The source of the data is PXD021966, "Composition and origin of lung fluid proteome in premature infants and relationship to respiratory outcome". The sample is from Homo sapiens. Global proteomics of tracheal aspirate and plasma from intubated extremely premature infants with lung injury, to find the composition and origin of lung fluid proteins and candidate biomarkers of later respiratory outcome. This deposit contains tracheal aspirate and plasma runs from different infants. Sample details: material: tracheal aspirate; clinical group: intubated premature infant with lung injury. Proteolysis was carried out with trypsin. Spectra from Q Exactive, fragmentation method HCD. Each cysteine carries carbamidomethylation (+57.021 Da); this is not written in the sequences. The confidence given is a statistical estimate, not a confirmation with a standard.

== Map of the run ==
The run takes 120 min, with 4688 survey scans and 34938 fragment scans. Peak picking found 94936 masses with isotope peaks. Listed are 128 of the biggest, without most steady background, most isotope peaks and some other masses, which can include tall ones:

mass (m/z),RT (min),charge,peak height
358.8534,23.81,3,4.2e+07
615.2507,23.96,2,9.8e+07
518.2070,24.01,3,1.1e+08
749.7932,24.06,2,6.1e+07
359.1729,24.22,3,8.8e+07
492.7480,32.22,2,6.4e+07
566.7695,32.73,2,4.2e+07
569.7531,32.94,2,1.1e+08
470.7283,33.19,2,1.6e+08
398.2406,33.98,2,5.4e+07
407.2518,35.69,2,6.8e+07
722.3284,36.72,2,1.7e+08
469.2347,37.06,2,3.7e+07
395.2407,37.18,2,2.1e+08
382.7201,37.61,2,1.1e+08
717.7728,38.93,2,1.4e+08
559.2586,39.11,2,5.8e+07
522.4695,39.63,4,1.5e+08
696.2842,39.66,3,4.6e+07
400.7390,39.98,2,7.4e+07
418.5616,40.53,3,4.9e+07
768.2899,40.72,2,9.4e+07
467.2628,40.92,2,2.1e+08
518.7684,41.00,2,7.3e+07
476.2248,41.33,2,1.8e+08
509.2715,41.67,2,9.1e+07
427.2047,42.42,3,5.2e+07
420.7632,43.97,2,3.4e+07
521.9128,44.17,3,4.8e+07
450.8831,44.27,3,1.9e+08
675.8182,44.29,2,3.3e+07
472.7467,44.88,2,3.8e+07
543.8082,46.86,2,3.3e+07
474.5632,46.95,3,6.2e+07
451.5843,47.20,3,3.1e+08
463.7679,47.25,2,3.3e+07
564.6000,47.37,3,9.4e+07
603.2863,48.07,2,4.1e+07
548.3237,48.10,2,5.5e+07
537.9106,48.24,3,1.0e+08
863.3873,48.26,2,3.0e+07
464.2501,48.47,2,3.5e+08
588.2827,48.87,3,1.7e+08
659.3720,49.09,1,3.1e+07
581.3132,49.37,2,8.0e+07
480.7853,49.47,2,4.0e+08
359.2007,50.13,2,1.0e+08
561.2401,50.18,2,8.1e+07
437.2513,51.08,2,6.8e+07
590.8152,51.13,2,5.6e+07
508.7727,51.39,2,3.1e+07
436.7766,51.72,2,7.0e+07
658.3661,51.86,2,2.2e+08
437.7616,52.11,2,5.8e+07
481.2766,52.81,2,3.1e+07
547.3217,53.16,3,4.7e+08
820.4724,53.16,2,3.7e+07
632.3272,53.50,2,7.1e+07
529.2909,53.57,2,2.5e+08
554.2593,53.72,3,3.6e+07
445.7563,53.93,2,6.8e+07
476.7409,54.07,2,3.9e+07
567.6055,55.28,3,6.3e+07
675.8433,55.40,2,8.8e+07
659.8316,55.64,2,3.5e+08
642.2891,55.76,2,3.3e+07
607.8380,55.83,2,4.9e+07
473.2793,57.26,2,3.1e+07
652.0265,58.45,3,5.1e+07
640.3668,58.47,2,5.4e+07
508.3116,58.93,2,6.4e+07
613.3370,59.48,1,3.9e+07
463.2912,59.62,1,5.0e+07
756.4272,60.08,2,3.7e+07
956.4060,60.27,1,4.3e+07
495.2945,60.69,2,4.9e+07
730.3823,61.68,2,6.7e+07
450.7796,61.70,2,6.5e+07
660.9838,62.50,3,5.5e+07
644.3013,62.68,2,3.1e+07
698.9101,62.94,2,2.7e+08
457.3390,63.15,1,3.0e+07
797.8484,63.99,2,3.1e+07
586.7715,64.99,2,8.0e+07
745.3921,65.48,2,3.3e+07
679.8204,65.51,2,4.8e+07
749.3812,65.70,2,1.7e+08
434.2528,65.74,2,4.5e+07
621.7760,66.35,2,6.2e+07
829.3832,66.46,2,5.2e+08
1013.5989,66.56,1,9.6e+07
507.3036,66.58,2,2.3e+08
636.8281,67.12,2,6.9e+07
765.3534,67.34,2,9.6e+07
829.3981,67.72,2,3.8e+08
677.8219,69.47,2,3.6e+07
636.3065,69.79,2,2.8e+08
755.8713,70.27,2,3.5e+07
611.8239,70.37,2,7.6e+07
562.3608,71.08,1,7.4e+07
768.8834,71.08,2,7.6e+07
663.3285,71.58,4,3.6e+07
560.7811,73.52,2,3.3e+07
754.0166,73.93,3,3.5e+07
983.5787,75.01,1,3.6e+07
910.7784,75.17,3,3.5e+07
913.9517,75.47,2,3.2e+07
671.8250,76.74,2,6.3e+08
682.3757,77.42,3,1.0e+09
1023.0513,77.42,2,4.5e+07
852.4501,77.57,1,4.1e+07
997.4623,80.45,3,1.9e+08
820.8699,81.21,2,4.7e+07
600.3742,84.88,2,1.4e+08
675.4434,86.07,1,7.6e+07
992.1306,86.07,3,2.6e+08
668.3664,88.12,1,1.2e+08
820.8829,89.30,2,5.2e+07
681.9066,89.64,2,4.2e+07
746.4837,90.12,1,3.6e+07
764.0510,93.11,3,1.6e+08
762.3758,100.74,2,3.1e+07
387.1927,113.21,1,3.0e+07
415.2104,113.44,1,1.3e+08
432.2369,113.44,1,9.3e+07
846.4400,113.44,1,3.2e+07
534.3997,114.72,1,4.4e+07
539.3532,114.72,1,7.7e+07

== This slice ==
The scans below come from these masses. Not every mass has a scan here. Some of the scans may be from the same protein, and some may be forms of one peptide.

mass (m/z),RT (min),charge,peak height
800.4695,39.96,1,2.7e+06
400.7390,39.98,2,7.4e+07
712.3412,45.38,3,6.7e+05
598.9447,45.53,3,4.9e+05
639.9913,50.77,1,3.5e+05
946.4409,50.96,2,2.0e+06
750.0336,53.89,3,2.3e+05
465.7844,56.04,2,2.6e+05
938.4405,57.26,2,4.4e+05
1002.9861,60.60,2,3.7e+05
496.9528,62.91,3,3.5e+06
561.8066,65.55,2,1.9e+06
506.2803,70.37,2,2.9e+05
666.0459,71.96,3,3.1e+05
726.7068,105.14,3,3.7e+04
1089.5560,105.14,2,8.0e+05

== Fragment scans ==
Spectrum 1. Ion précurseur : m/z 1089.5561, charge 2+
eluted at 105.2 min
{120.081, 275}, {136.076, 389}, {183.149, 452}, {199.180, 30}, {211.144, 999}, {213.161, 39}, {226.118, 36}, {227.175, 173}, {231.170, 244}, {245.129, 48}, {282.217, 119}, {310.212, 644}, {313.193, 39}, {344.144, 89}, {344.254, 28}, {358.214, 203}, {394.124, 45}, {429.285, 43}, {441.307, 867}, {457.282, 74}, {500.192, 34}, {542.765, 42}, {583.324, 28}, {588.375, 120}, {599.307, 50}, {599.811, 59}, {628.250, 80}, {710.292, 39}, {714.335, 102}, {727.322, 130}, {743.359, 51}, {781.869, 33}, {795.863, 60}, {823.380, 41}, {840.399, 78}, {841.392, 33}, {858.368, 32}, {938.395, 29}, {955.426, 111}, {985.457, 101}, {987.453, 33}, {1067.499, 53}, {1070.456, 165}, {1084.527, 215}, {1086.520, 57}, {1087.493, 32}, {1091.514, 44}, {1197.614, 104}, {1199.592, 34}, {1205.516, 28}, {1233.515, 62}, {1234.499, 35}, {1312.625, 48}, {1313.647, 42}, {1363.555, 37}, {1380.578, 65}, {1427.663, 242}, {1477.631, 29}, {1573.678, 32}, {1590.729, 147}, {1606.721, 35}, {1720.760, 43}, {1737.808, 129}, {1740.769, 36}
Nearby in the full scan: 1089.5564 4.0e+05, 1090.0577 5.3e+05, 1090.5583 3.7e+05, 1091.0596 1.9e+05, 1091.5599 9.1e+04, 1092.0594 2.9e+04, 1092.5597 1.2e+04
Interpretation: LLMPQCNQVLDDYFPLVI
Certainty: near certain, 99%
Competing matches: none
Annotated peaks:
  120.081 immonium F
  136.076 immonium Y
  183.149 int(PL-CO)
  199.180 a2
  211.144 int(PL)
  213.161 y2-H2O
  226.118 int(PQ)
  227.175 b2
  231.170 y2
  245.129 int(FP)
  310.212 int(PLV)
  344.144 int(LDD)
  344.254 y3
  358.214 b3
  394.124 int(DDY)
  441.307 y4
  457.282 int(FPLV)
  500.192 int(PQCN)
  583.324 b5
  588.375 y5
  628.250 int(PQCNQ)
  727.322 int(PQCNQV)
  743.359 b6
  985.457 b8
  1067.499 b9-NH3
  1084.527 b9
  1197.614 b10
  1427.663 b12
  1590.729 b13
  1720.760 b14-NH3
  1737.808 b14

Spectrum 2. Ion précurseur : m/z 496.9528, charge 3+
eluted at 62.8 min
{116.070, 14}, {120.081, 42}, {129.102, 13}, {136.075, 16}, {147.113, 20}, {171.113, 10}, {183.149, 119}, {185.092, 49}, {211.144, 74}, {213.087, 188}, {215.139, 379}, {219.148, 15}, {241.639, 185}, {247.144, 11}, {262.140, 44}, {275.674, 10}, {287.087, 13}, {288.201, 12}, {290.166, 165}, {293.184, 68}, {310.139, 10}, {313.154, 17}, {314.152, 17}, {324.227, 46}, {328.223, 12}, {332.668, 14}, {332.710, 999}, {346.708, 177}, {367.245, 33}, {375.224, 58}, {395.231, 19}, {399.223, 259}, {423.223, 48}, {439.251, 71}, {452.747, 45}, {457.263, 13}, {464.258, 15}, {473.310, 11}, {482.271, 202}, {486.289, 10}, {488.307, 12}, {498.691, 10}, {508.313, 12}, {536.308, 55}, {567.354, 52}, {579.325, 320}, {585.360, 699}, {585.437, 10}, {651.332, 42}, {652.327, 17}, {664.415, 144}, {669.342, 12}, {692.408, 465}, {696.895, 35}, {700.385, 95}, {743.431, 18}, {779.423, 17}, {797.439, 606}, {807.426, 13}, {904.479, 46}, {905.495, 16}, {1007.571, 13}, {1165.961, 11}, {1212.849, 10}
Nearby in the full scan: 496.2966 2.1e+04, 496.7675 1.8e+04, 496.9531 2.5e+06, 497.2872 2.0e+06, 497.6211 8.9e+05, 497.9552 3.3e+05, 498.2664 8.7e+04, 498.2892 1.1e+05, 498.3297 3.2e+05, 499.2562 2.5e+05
Interpretation: PLRDPLPDPLLDK
Certainty: near certain, 99%
Competing matches: none
Annotated peaks:
  129.102 y1-H2O
  147.113 y1
  183.149 a2
  185.092 int(DP-CO)
  211.144 b2
  213.087 int(DP)
  241.639 b4++
  262.140 y2
  290.166 b5++
  293.184 y5++
  310.139 int(PDP)
  324.227 int(PLL)
  346.708 b6++
  367.245 b3
  375.224 y3
  395.231 b7++
  399.223 y7++
  423.223 int(DPLP)
  439.251 int(DPLL)
  452.747 b8++
  464.258 b4-H2O
  482.271 b4
  488.307 y4
  536.308 int(PDPLL)
  567.354 y5-H2O
  579.325 b5
  585.360 y5
  651.332 int(PDPLLD)
  664.415 a6
  692.408 b6
  700.385 y6
  779.423 y7-H2O
  797.439 y7
  904.479 b8
  1007.571 y9

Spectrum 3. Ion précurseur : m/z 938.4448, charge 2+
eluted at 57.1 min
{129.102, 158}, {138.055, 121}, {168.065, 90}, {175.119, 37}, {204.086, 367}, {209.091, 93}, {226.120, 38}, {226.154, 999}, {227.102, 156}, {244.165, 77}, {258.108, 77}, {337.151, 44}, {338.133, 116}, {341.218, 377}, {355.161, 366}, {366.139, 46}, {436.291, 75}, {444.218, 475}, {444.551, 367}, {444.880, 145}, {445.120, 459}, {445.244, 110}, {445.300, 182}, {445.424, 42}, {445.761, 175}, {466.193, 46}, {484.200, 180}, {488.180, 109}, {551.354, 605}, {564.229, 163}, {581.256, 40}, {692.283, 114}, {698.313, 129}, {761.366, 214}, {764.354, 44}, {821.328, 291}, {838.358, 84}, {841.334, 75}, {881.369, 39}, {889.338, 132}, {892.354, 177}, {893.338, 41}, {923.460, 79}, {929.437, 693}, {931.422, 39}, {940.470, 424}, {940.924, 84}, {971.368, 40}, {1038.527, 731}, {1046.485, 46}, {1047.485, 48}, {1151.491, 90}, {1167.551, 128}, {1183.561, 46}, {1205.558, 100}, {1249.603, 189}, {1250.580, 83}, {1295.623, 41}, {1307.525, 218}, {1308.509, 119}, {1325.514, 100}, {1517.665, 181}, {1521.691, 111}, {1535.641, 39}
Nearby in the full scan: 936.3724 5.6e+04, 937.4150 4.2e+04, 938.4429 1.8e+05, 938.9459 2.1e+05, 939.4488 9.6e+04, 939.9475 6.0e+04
Interpretation: QPEPEQEPGMSDPLPKP
Certainty: near certain, 98%
Competing matches: none
Annotated peaks:
  209.091 b2-NH3
  226.120 b2
  226.154 y2-H2O
  227.102 int(PE)
  244.165 y2
  258.108 int(EQ)
  337.151 b3-H2O
  338.133 b3-NH3
  341.218 y3
  355.161 b3
  436.291 y4-H2O
  484.200 int(EPEQ)
  488.180 int(PGMSD)
  551.354 y5
  564.229 b5-NH3
  581.256 b5
  692.283 b6-NH3
  761.366 y14++
  821.328 b7-NH3
  838.358 b7
  923.460 y9-H2O
  929.437 precursor-H2O++
  1038.527 y10
  1295.623 y12
  1307.525 b12-H2O
  1308.509 b12-NH3
  1517.665 b14-H2O

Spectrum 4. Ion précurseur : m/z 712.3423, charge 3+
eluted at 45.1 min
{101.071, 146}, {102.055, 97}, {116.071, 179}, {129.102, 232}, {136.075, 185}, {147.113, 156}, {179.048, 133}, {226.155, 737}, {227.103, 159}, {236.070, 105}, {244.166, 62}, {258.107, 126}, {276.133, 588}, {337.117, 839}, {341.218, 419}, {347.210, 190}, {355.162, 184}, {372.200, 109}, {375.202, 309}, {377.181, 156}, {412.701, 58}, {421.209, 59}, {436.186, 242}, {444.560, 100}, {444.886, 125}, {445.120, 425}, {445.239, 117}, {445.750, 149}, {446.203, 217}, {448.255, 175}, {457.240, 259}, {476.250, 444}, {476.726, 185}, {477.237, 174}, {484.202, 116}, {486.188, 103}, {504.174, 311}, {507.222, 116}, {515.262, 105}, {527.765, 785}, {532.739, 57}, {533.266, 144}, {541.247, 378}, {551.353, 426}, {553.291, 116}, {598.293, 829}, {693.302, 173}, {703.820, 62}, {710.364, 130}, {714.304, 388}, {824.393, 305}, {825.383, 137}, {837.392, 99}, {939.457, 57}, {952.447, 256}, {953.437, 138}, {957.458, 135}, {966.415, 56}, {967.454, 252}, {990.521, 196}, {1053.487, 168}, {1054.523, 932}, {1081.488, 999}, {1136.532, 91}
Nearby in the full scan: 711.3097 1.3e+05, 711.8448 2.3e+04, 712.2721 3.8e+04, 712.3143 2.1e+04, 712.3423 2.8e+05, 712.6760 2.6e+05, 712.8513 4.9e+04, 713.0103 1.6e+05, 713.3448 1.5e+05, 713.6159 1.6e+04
Compared with scan 3, this peptide measures about 259.13 Da heavier. Recurring here: scan 3's y2, y3 and y5.
Interpretation: SRQPEPEQEPGM(ox)SDPLPKP
Certainty: very likely, 95%
Competing matches: none
Annotated peaks:
  101.071 immonium Q
  102.055 immonium E
  116.071 y1
  226.155 y2-H2O
  244.166 y2
  341.218 y3
  355.162 int(QPE)
  372.200 b3
  412.701 b7++
  476.726 b8++
  484.202 int(EPEQ)
  504.174 int(PGM(ox)SD)
  527.765 y10++
  532.739 b9-NH3++
  541.247 b9++
  551.353 y5
  598.293 b5
  824.393 b7
  939.457 y9-H2O
  952.447 b8
  990.521 y10-CH4SO
  1054.523 y10
  1081.488 b9

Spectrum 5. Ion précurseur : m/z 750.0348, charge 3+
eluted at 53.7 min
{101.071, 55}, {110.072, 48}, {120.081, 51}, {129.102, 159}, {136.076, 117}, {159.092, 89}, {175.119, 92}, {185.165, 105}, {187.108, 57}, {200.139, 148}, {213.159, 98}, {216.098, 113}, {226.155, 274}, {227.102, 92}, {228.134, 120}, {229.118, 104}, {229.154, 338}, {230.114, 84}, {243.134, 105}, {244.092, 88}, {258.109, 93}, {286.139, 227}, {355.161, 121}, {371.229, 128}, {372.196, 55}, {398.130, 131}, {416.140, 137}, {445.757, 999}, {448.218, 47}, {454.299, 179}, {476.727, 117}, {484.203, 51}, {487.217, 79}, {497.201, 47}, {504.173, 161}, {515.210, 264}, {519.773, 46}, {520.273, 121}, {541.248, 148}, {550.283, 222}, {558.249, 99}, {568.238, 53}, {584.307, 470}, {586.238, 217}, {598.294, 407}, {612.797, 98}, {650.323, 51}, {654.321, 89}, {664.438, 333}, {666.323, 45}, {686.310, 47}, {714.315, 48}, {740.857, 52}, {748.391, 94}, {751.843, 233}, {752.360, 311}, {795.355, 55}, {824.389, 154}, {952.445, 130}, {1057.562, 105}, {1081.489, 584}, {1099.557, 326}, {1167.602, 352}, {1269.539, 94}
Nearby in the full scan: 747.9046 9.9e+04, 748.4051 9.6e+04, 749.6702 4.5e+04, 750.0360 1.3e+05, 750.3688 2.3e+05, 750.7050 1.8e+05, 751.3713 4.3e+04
Relative to scan 4, this peptide measures about 113.08 Da heavier. Recurring here: that scan's b3, b5, b7, b8, b8++, b9 and b9++. Shifted by that mass, divided by the ion's charge: scan 4's y1 to 229.154 (y2 here), y3 to 454.299 (y4 here), y5 to 664.438 (y6 here), y10 to 1167.602 (y11 here), y10++ to 584.307 (y11++ here).
Interpretation: SRQPEPEQEPGM(ox)SDPLPKPL
Certainty: toss-up, 60%
Competing matches: SRQPEPEQEP(ox)GMSDPLPKPL (long shot, 25%)
Annotated peaks (top candidate):
  101.071 immonium Q
  229.154 y2
  355.161 int(QPE)
  372.196 b3
  454.299 y4
  476.727 b8++
  484.203 int(EPEQ)
  504.173 int(PGM(ox)SD)
  541.248 b9++
  584.307 y11++
  598.294 b5
  664.438 y6
  824.389 b7
  952.445 b8
  1081.489 b9
  1167.602 y11

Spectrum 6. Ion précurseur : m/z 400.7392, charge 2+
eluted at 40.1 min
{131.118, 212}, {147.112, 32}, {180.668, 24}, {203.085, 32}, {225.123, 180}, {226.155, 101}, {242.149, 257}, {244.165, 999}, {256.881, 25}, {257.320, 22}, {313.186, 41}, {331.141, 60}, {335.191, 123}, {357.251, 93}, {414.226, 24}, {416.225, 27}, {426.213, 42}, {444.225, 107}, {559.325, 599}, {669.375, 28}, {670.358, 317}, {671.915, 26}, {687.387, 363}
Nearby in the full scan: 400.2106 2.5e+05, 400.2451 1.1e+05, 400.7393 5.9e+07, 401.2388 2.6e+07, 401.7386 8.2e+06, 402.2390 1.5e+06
Interpretation: IQAMIPK
Certainty: near certain, 99%
Competing matches: none
Annotated peaks:
  147.112 y1
  203.085 int(AM)
  225.123 b2-NH3
  226.155 y2-H2O
  242.149 b2
  244.165 y2
  313.186 b3
  331.141 int(QAM)
  357.251 y3
  426.213 b4-H2O
  444.225 b4
  559.325 y5
  670.358 y6-NH3
  687.387 y6

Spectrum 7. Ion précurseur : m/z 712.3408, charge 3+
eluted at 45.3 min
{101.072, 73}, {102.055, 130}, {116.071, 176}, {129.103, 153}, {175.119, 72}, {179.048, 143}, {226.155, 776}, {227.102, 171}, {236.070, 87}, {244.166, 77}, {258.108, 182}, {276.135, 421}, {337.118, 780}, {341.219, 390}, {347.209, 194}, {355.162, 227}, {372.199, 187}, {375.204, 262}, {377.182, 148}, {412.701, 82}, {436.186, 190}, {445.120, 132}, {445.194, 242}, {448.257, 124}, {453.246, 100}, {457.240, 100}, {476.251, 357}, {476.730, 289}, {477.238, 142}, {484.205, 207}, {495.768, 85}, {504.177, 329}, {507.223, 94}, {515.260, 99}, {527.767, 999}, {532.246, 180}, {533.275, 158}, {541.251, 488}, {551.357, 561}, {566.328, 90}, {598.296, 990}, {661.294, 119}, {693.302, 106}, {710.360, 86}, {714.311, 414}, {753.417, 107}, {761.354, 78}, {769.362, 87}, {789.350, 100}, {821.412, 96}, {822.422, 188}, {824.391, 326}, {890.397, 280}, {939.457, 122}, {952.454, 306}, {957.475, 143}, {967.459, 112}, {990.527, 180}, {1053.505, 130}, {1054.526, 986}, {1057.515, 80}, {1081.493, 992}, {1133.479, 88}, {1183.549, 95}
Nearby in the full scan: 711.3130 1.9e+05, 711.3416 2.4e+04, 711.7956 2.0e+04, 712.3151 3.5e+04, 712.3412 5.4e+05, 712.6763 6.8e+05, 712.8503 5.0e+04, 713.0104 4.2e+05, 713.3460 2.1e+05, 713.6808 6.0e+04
Same precursor as scan 4 and at about the same time. Shared peaks include that scan's b9, b9++, y1, y2, y3, y5, y10 and y10++.
Interpretation: SRQPEPEQEPGM(ox)SDPLPKP
Certainty: near certain, 98%
Competing matches: none
Annotated peaks:
  101.072 immonium Q
  102.055 immonium E
  116.071 y1
  226.155 y2-H2O
  227.102 int(PE)
  244.166 y2
  258.108 int(EQ)
  341.219 y3
  355.162 int(QPE)
  372.199 b3
  412.701 b7++
  476.730 b8++
  484.205 int(EPEQ)
  495.768 y10-CH4SO++
  504.177 int(PGM(ox)SD)
  527.767 y10++
  532.246 b9-H2O++
  541.251 b9++
  551.357 y5
  598.296 b5
  753.417 y7
  769.362 y14++
  824.391 b7
  939.457 y9-H2O
  952.454 b8
  957.475 y9
  990.527 y10-CH4SO
  1053.505 a9
  1054.526 y10
  1081.493 b9

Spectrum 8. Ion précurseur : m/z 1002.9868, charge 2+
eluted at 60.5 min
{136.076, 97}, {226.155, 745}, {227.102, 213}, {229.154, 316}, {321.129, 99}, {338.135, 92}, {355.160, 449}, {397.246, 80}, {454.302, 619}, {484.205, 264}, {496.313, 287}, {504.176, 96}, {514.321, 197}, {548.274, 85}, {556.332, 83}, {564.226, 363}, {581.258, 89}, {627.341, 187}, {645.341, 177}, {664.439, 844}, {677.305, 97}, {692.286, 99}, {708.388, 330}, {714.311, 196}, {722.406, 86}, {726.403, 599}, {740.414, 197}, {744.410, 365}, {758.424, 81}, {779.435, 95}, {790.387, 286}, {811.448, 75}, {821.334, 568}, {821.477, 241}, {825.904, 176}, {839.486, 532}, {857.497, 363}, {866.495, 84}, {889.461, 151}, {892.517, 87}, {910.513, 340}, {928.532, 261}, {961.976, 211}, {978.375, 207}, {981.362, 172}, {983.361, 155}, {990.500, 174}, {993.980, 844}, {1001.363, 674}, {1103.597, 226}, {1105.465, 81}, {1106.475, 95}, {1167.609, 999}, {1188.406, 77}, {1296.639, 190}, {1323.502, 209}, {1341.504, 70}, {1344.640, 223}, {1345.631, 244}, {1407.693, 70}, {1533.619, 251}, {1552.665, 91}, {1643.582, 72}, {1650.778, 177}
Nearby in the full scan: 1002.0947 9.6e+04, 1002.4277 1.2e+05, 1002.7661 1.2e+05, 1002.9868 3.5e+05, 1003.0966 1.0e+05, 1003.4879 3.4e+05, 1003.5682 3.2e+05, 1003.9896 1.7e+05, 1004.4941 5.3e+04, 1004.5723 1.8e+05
Against scan 3, the neutral mass is about 129.08 Da heavier. The peaks in common include that scan's b3 and b5. Moved by the same mass, divided by the ion's charge: scan 3's y10 to 1167.609 (y11 here), y14++ to 825.904 (y15++ here).
Interpretation: QPEPEQEPGM(ox)SDPLPKPL
Certainty: toss-up, 60%
Competing matches: QPEPEQEP(ox)GMSDPLPKPL (long shot, 30%)
Annotated peaks (top candidate):
  229.154 y2
  338.135 b3-NH3
  355.160 b3
  454.302 y4
  484.205 int(EPEQ)
  504.176 int(PGM(ox)SD)
  564.226 b5-NH3
  581.258 b5
  664.439 y6
  692.286 b6-NH3
  821.334 b7-NH3
  825.904 y15++
  866.495 y8
  993.980 precursor-H2O++
  1167.609 y11
  1296.639 y12
  1323.502 b12-H2O
  1341.504 b12
  1407.693 y13-NH3
  1650.778 y15

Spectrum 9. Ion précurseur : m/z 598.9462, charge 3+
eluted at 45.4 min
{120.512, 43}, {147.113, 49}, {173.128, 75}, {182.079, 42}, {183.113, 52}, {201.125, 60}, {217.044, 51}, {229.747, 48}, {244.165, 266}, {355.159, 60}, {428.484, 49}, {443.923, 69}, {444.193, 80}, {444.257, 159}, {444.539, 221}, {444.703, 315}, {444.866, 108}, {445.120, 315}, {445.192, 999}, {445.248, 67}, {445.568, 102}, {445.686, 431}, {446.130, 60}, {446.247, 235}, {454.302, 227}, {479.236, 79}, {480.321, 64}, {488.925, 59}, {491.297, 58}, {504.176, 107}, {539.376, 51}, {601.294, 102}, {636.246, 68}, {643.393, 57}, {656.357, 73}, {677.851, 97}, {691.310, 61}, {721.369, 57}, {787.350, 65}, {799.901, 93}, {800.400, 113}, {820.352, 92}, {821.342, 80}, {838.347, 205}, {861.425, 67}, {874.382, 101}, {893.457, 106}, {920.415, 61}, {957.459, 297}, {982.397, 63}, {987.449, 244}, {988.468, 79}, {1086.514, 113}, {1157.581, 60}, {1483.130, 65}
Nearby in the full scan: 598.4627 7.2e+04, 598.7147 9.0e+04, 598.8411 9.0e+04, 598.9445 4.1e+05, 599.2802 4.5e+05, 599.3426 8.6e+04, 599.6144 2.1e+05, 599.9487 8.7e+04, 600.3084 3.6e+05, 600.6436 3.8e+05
Against scan 3, the neutral mass is about 81.06 Da lighter. Recurring here: scan 3's b3 and b7. Shifted by that mass: that scan's y10 to 957.459 (y9 here).
Interpretation: QPEPEQEPGM(ox)SDPLPK
Certainty: toss-up, 55%
Competing matches: QPEPEQEP(ox)GMSDPLPK (long shot, 30%)
Annotated peaks (top candidate):
  147.113 y1
  244.165 y2
  355.159 b3
  454.302 y4
  479.236 y9++
  504.176 int(PGM(ox)SD)
  656.357 y6
  691.310 b6-H2O
  820.352 b7-H2O
  821.342 b7-NH3
  838.347 b7
  957.459 y9
  1086.514 y10

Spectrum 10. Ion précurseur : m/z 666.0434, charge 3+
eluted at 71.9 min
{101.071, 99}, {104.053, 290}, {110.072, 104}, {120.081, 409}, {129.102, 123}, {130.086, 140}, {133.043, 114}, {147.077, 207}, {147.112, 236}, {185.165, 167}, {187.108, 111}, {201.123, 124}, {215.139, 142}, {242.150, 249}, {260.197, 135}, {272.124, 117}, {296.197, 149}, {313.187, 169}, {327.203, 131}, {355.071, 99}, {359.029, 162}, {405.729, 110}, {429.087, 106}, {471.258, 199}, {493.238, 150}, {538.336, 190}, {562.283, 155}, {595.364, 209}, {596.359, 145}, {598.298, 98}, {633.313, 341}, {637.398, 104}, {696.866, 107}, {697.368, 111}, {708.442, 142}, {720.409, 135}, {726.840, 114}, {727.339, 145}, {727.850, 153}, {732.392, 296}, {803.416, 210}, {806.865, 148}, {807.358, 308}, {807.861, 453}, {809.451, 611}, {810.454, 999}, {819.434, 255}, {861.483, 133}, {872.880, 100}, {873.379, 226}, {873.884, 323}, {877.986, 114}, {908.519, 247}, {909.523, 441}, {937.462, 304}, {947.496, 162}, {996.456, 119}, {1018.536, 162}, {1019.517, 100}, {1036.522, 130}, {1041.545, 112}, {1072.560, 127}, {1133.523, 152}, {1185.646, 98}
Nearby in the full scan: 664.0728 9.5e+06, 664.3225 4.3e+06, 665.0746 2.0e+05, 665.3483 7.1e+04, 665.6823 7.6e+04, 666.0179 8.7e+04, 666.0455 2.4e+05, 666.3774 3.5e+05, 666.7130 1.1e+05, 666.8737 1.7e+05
Interpretation: IQAMIPKGALAVAVAQVCR
Certainty: very likely, 90%
Competing matches: none
Annotated peaks:
  101.071 immonium Q
  104.053 immonium M
  133.043 immonium C(cam)
  242.150 b2
  313.187 b3
  562.283 y4
  633.313 y5
  720.409 y14++
  732.392 y6
  803.416 y7
  877.986 y17++

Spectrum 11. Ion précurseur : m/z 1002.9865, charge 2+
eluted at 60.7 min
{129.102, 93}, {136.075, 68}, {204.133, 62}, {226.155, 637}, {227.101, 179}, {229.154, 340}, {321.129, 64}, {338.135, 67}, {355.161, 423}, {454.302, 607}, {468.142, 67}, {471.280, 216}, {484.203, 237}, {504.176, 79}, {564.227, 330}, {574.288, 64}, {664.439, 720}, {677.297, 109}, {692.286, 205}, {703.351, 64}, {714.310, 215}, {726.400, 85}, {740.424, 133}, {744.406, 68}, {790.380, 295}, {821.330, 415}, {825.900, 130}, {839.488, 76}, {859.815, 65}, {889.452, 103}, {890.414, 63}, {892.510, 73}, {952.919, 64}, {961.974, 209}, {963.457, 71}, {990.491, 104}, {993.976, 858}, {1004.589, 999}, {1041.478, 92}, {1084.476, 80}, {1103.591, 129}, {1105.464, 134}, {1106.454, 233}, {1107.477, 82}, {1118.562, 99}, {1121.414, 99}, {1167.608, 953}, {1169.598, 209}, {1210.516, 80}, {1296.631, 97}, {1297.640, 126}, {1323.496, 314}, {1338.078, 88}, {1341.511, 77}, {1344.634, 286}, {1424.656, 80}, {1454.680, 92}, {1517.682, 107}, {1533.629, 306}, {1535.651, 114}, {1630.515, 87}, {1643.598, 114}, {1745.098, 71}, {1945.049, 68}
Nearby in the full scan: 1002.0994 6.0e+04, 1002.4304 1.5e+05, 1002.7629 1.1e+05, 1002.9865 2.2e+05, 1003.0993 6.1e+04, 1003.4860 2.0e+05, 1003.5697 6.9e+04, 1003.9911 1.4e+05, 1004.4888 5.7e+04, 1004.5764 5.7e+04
Compared with scan 3, the neutral mass is about 129.08 Da heavier. The peaks in common include that scan's b3. Shifted by that mass, divided by the ion's charge: scan 3's y10 to 1167.608 (y11 here), y14++ to 825.900 (y15++ here).
Interpretation: QPEPEQEPGM(ox)SDPLPKPL
Certainty: toss-up, 60%
Competing matches: QPEPEQEP(ox)GMSDPLPKPL (long shot, 30%)
Annotated peaks (top candidate):
  226.155 int(PK)
  227.101 int(PE)
  229.154 y2
  338.135 b3-NH3
  355.161 b3
  454.302 y4
  484.203 int(EPEQ)
  504.176 int(PGM(ox)SD)
  564.227 b5-NH3
  664.439 y6
  692.286 b6-NH3
  821.330 b7-NH3
  825.900 y15++
  890.414 y16++
  993.976 precursor-H2O++
  1167.608 y11
  1296.631 y12
  1297.640 y12 M+1
  1323.496 b12-H2O
  1341.511 b12
  1533.629 b14-H2O

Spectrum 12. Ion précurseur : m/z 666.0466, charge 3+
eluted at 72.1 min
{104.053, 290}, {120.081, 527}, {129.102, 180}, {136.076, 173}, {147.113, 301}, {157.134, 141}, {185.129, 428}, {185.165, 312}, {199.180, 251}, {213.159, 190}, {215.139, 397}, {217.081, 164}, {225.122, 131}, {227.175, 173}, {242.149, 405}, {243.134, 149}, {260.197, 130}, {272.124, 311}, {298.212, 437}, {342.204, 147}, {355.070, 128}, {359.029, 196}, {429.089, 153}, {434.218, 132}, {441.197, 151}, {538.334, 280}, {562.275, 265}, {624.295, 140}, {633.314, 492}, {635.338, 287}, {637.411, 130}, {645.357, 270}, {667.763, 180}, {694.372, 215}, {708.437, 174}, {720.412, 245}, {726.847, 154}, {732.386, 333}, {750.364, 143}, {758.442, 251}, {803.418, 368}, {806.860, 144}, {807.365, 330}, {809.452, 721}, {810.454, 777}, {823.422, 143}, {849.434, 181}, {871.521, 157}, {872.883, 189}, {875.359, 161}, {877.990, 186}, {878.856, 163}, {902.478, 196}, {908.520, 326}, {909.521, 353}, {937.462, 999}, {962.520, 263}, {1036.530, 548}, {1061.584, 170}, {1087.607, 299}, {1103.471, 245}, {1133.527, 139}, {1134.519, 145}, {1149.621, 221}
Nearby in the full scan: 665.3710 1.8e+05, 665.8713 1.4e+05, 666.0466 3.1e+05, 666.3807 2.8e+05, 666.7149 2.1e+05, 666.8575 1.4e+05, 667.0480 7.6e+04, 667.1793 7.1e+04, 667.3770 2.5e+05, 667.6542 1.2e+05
The same precursor as scan 10 and at about the same time. Recurring here: that scan's b2, y4, y5, y6, y7, y14++ and y17++.
Interpretation: IQAMIPKGALAVAVAQVCR
Certainty: very likely, 90%
Competing matches: none
Annotated peaks:
  104.053 immonium M
  225.122 b2-NH3
  242.149 b2
  434.218 y3
  562.275 y4
  633.314 y5
  720.412 y14++
  732.386 y6
  803.418 y7
  877.990 y17++
  902.478 y8

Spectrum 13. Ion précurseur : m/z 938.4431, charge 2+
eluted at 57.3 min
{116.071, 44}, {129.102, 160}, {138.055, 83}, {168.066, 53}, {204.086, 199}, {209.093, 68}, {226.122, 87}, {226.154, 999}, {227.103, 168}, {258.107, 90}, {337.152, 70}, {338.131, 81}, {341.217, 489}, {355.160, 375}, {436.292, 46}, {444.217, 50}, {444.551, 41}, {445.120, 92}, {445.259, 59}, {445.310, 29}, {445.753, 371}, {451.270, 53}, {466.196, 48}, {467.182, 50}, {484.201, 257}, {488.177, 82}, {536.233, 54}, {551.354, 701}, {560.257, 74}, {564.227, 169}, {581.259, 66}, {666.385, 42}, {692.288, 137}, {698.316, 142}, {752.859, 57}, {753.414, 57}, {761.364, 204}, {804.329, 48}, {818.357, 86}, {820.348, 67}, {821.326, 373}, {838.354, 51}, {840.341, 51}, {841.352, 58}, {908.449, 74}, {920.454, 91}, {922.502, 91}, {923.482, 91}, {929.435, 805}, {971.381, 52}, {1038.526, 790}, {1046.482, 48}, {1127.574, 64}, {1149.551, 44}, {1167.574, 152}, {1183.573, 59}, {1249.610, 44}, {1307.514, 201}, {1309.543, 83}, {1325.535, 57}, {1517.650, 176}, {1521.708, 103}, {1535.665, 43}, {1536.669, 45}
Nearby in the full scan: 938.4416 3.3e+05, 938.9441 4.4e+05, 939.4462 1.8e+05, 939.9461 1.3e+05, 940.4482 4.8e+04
Same precursor as scan 3 and at about the same time. Shared peaks include that scan's b2, b3, b5, b7, y3, y5, y10 and y14++.
Interpretation: QPEPEQEPGMSDPLPKP
Certainty: near certain, 99%
Competing matches: none
Annotated peaks:
  116.071 y1
  209.093 b2-NH3
  226.122 b2
  226.154 y2-H2O
  227.103 int(PE)
  258.107 int(EQ)
  337.152 b3-H2O
  338.131 b3-NH3
  341.217 y3
  355.160 b3
  436.292 y4-H2O
  484.201 int(EPEQ)
  488.177 int(PGMSD)
  551.354 y5
  564.227 b5-NH3
  581.259 b5
  666.385 y6
  692.288 b6-NH3
  752.859 y14-NH3++
  753.414 y7
  761.364 y14++
  820.348 b7-H2O
  821.326 b7-NH3
  838.354 b7
  929.435 precursor-H2O++
  1038.526 y10
  1149.551 y11-H2O
  1167.574 y11
  1307.514 b12-H2O
  1325.535 b12
  1517.650 b14-H2O
  1521.708 y14
  1535.665 b14
  1536.669 b14 M+1

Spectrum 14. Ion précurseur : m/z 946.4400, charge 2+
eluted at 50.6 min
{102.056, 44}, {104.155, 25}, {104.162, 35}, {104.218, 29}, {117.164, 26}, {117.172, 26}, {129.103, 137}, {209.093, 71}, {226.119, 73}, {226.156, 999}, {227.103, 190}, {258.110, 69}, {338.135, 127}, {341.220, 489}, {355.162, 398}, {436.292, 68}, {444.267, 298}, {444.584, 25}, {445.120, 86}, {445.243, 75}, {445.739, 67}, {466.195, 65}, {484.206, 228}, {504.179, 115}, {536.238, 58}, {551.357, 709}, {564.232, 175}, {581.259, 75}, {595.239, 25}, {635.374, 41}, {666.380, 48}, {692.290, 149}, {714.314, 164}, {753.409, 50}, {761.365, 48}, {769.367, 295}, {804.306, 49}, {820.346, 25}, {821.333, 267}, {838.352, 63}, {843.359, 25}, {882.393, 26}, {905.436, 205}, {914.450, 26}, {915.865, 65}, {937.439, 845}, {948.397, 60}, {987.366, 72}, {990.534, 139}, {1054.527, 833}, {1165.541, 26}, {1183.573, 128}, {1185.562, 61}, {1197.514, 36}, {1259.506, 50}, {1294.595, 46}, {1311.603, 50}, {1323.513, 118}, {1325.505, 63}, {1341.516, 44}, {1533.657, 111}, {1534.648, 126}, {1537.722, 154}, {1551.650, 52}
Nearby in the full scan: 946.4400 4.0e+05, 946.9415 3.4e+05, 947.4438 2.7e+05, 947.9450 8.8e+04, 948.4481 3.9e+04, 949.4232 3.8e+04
Compared with scan 3, the neutral mass is about 15.99 Da heavier. Shared peaks include scan 3's b2, b3, b5, b7, y3 and y5. Moved by the same mass, divided by the ion's charge: that scan's y10 to 1054.527, y14++ to 769.367.
Interpretation: QPEPEQEPGM(ox)SDPLPKP
Certainty: toss-up, 60%
Competing matches: QPEPEQEP(ox)GMSDPLPKP (toss-up, 40%)
Annotated peaks (top candidate):
  102.056 immonium E
  209.093 b2-NH3
  226.119 b2
  226.156 y2-H2O
  227.103 int(PE)
  258.110 int(EQ)
  338.135 b3-NH3
  341.220 y3
  355.162 b3
  436.292 y4-H2O
  484.206 int(EPEQ)
  504.179 int(PGM(ox)SD)
  551.357 y5
  564.232 b5-NH3
  581.259 b5
  666.380 y6
  692.290 b6-NH3
  753.409 y7
  769.367 y14++
  820.346 b7-H2O
  821.333 b7-NH3
  838.352 b7
  914.450 precursor-CH4SO++
  937.439 precursor-H2O++
  990.534 y10-CH4SO
  1054.527 y10
  1183.573 y11
  1294.595 y12-NH3
  1323.513 b12-H2O
  1341.516 b12
  1533.657 b14-H2O
  1534.648 b14-NH3
  1537.722 y14
  1551.650 b14

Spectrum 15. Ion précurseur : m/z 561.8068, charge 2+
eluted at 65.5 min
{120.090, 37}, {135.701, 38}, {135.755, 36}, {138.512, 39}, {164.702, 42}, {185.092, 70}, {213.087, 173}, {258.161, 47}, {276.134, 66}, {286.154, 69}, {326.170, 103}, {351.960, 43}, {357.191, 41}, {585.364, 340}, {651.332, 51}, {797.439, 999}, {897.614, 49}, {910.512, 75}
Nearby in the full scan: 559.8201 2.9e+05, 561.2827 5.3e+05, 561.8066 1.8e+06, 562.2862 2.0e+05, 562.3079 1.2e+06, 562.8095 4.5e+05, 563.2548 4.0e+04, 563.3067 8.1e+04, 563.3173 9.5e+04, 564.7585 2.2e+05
Compared with scan 2, this peptide measures about 366.24 Da lighter. Recurring here: that scan's y5 and y7. Shifted by that mass: that scan's b5 to 213.087 (b2 here), b6 to 326.170 (b3 here).
Interpretation: DPLPDPLLDK
Certainty: likely, 75%
Competing matches: none
Annotated peaks:
  185.092 a2
  213.087 b2
  326.170 b3
  585.364 y5
  651.332 int(PDPLLD)
  797.439 y7
  910.512 y8

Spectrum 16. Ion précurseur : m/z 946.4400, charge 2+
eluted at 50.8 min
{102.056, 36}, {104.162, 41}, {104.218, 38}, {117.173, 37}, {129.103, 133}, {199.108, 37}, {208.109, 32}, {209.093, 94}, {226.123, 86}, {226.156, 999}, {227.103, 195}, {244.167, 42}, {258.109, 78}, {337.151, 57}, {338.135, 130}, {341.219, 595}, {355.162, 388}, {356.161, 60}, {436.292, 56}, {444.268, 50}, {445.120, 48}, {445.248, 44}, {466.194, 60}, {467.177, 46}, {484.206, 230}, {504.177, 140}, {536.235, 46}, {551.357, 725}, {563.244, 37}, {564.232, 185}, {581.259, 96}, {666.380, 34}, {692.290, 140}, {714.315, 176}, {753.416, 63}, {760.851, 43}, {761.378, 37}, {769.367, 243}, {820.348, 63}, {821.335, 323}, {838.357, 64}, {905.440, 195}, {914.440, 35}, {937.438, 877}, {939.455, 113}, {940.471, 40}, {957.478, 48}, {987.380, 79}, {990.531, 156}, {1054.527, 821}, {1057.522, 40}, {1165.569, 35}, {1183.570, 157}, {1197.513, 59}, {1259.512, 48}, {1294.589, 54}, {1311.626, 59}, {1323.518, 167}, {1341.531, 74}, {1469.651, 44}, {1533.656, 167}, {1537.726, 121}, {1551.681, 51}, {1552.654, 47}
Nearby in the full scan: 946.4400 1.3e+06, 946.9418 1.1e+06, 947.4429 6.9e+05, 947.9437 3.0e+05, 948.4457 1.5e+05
Against scan 3, the neutral mass is about 15.99 Da heavier. Recurring here: scan 3's b3, b5, b7, y2, y3 and y5. Moved by the same mass, divided by the ion's charge: that scan's y10 to 1054.527, y12 to 1311.626, y14++ to 769.367.
Interpretation: QPEPEQEPGM(ox)SDPLPKP
Certainty: very likely, 95%
Competing matches: none
Annotated peaks:
  102.056 immonium E
  199.108 int(PE-CO)
  208.109 b2-H2O
  209.093 b2-NH3
  226.156 y2-H2O
  227.103 int(PE)
  244.167 y2
  258.109 int(EQ)
  337.151 b3-H2O
  338.135 b3-NH3
  341.219 y3
  355.162 b3
  436.292 y4-H2O
  484.206 int(EPEQ)
  504.177 int(PGM(ox)SD)
  551.357 y5
  563.244 b5-H2O
  564.232 b5-NH3
  581.259 b5
  666.380 y6
  692.290 b6-NH3
  753.416 y7
  760.851 y14-NH3++
  769.367 y14++
  820.348 b7-H2O
  821.335 b7-NH3
  838.357 b7
  914.440 precursor-CH4SO++
  937.438 precursor-H2O++
  939.455 y9-H2O
  957.478 y9
  990.531 y10-CH4SO
  1054.527 y10
  1165.569 y11-H2O
  1183.570 y11
  1311.626 y12
  1323.518 b12-H2O
  1341.531 b12
  1533.656 b14-H2O
  1537.726 y14
  1551.681 b14

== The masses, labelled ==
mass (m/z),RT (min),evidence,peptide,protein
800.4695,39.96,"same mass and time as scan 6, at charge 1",IQAMIPK,SFTPB
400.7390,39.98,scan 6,IQAMIPK,SFTPB
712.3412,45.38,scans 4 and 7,SRQPEPEQEPGM(ox)SDPLPKP,SFTPB
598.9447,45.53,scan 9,QPEPEQEPGM(ox)SDPLPK (site uncertain),SFTPB
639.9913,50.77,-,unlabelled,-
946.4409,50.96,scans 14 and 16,QPEPEQEPGM(ox)SDPLPKP,SFTPB
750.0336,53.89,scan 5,SRQPEPEQEPGM(ox)SDPLPKPL (site uncertain),SFTPB
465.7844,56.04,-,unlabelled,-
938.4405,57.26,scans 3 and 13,QPEPEQEPGMSDPLPKP,SFTPB
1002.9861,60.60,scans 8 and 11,QPEPEQEPGM(ox)SDPLPKPL (site uncertain),SFTPB
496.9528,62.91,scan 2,PLRDPLPDPLLDK,SFTPB
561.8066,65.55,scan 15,DPLPDPLLDK (uncertain),"SFTPB, if the peptide is right"
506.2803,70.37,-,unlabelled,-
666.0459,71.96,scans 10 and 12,IQAMIPKGALAVAVAQVCR,SFTPB
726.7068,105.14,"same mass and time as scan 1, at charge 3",LLMPQCNQVLDDYFPLVI,SFTPB
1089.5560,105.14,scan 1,LLMPQCNQVLDDYFPLVI,SFTPB

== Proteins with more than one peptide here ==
- Scans 1, 2, 3, 4, 5, 6, 7, 8, 9, 10, 11, 12, 13, 14 and 16: 9 peptides of Pulmonary surfactant-associated protein B (SFTPB, P07988). These scans cover residues 107-124, 145-175 and 218-236 of its 381 residues. Scan 15 may belong here too.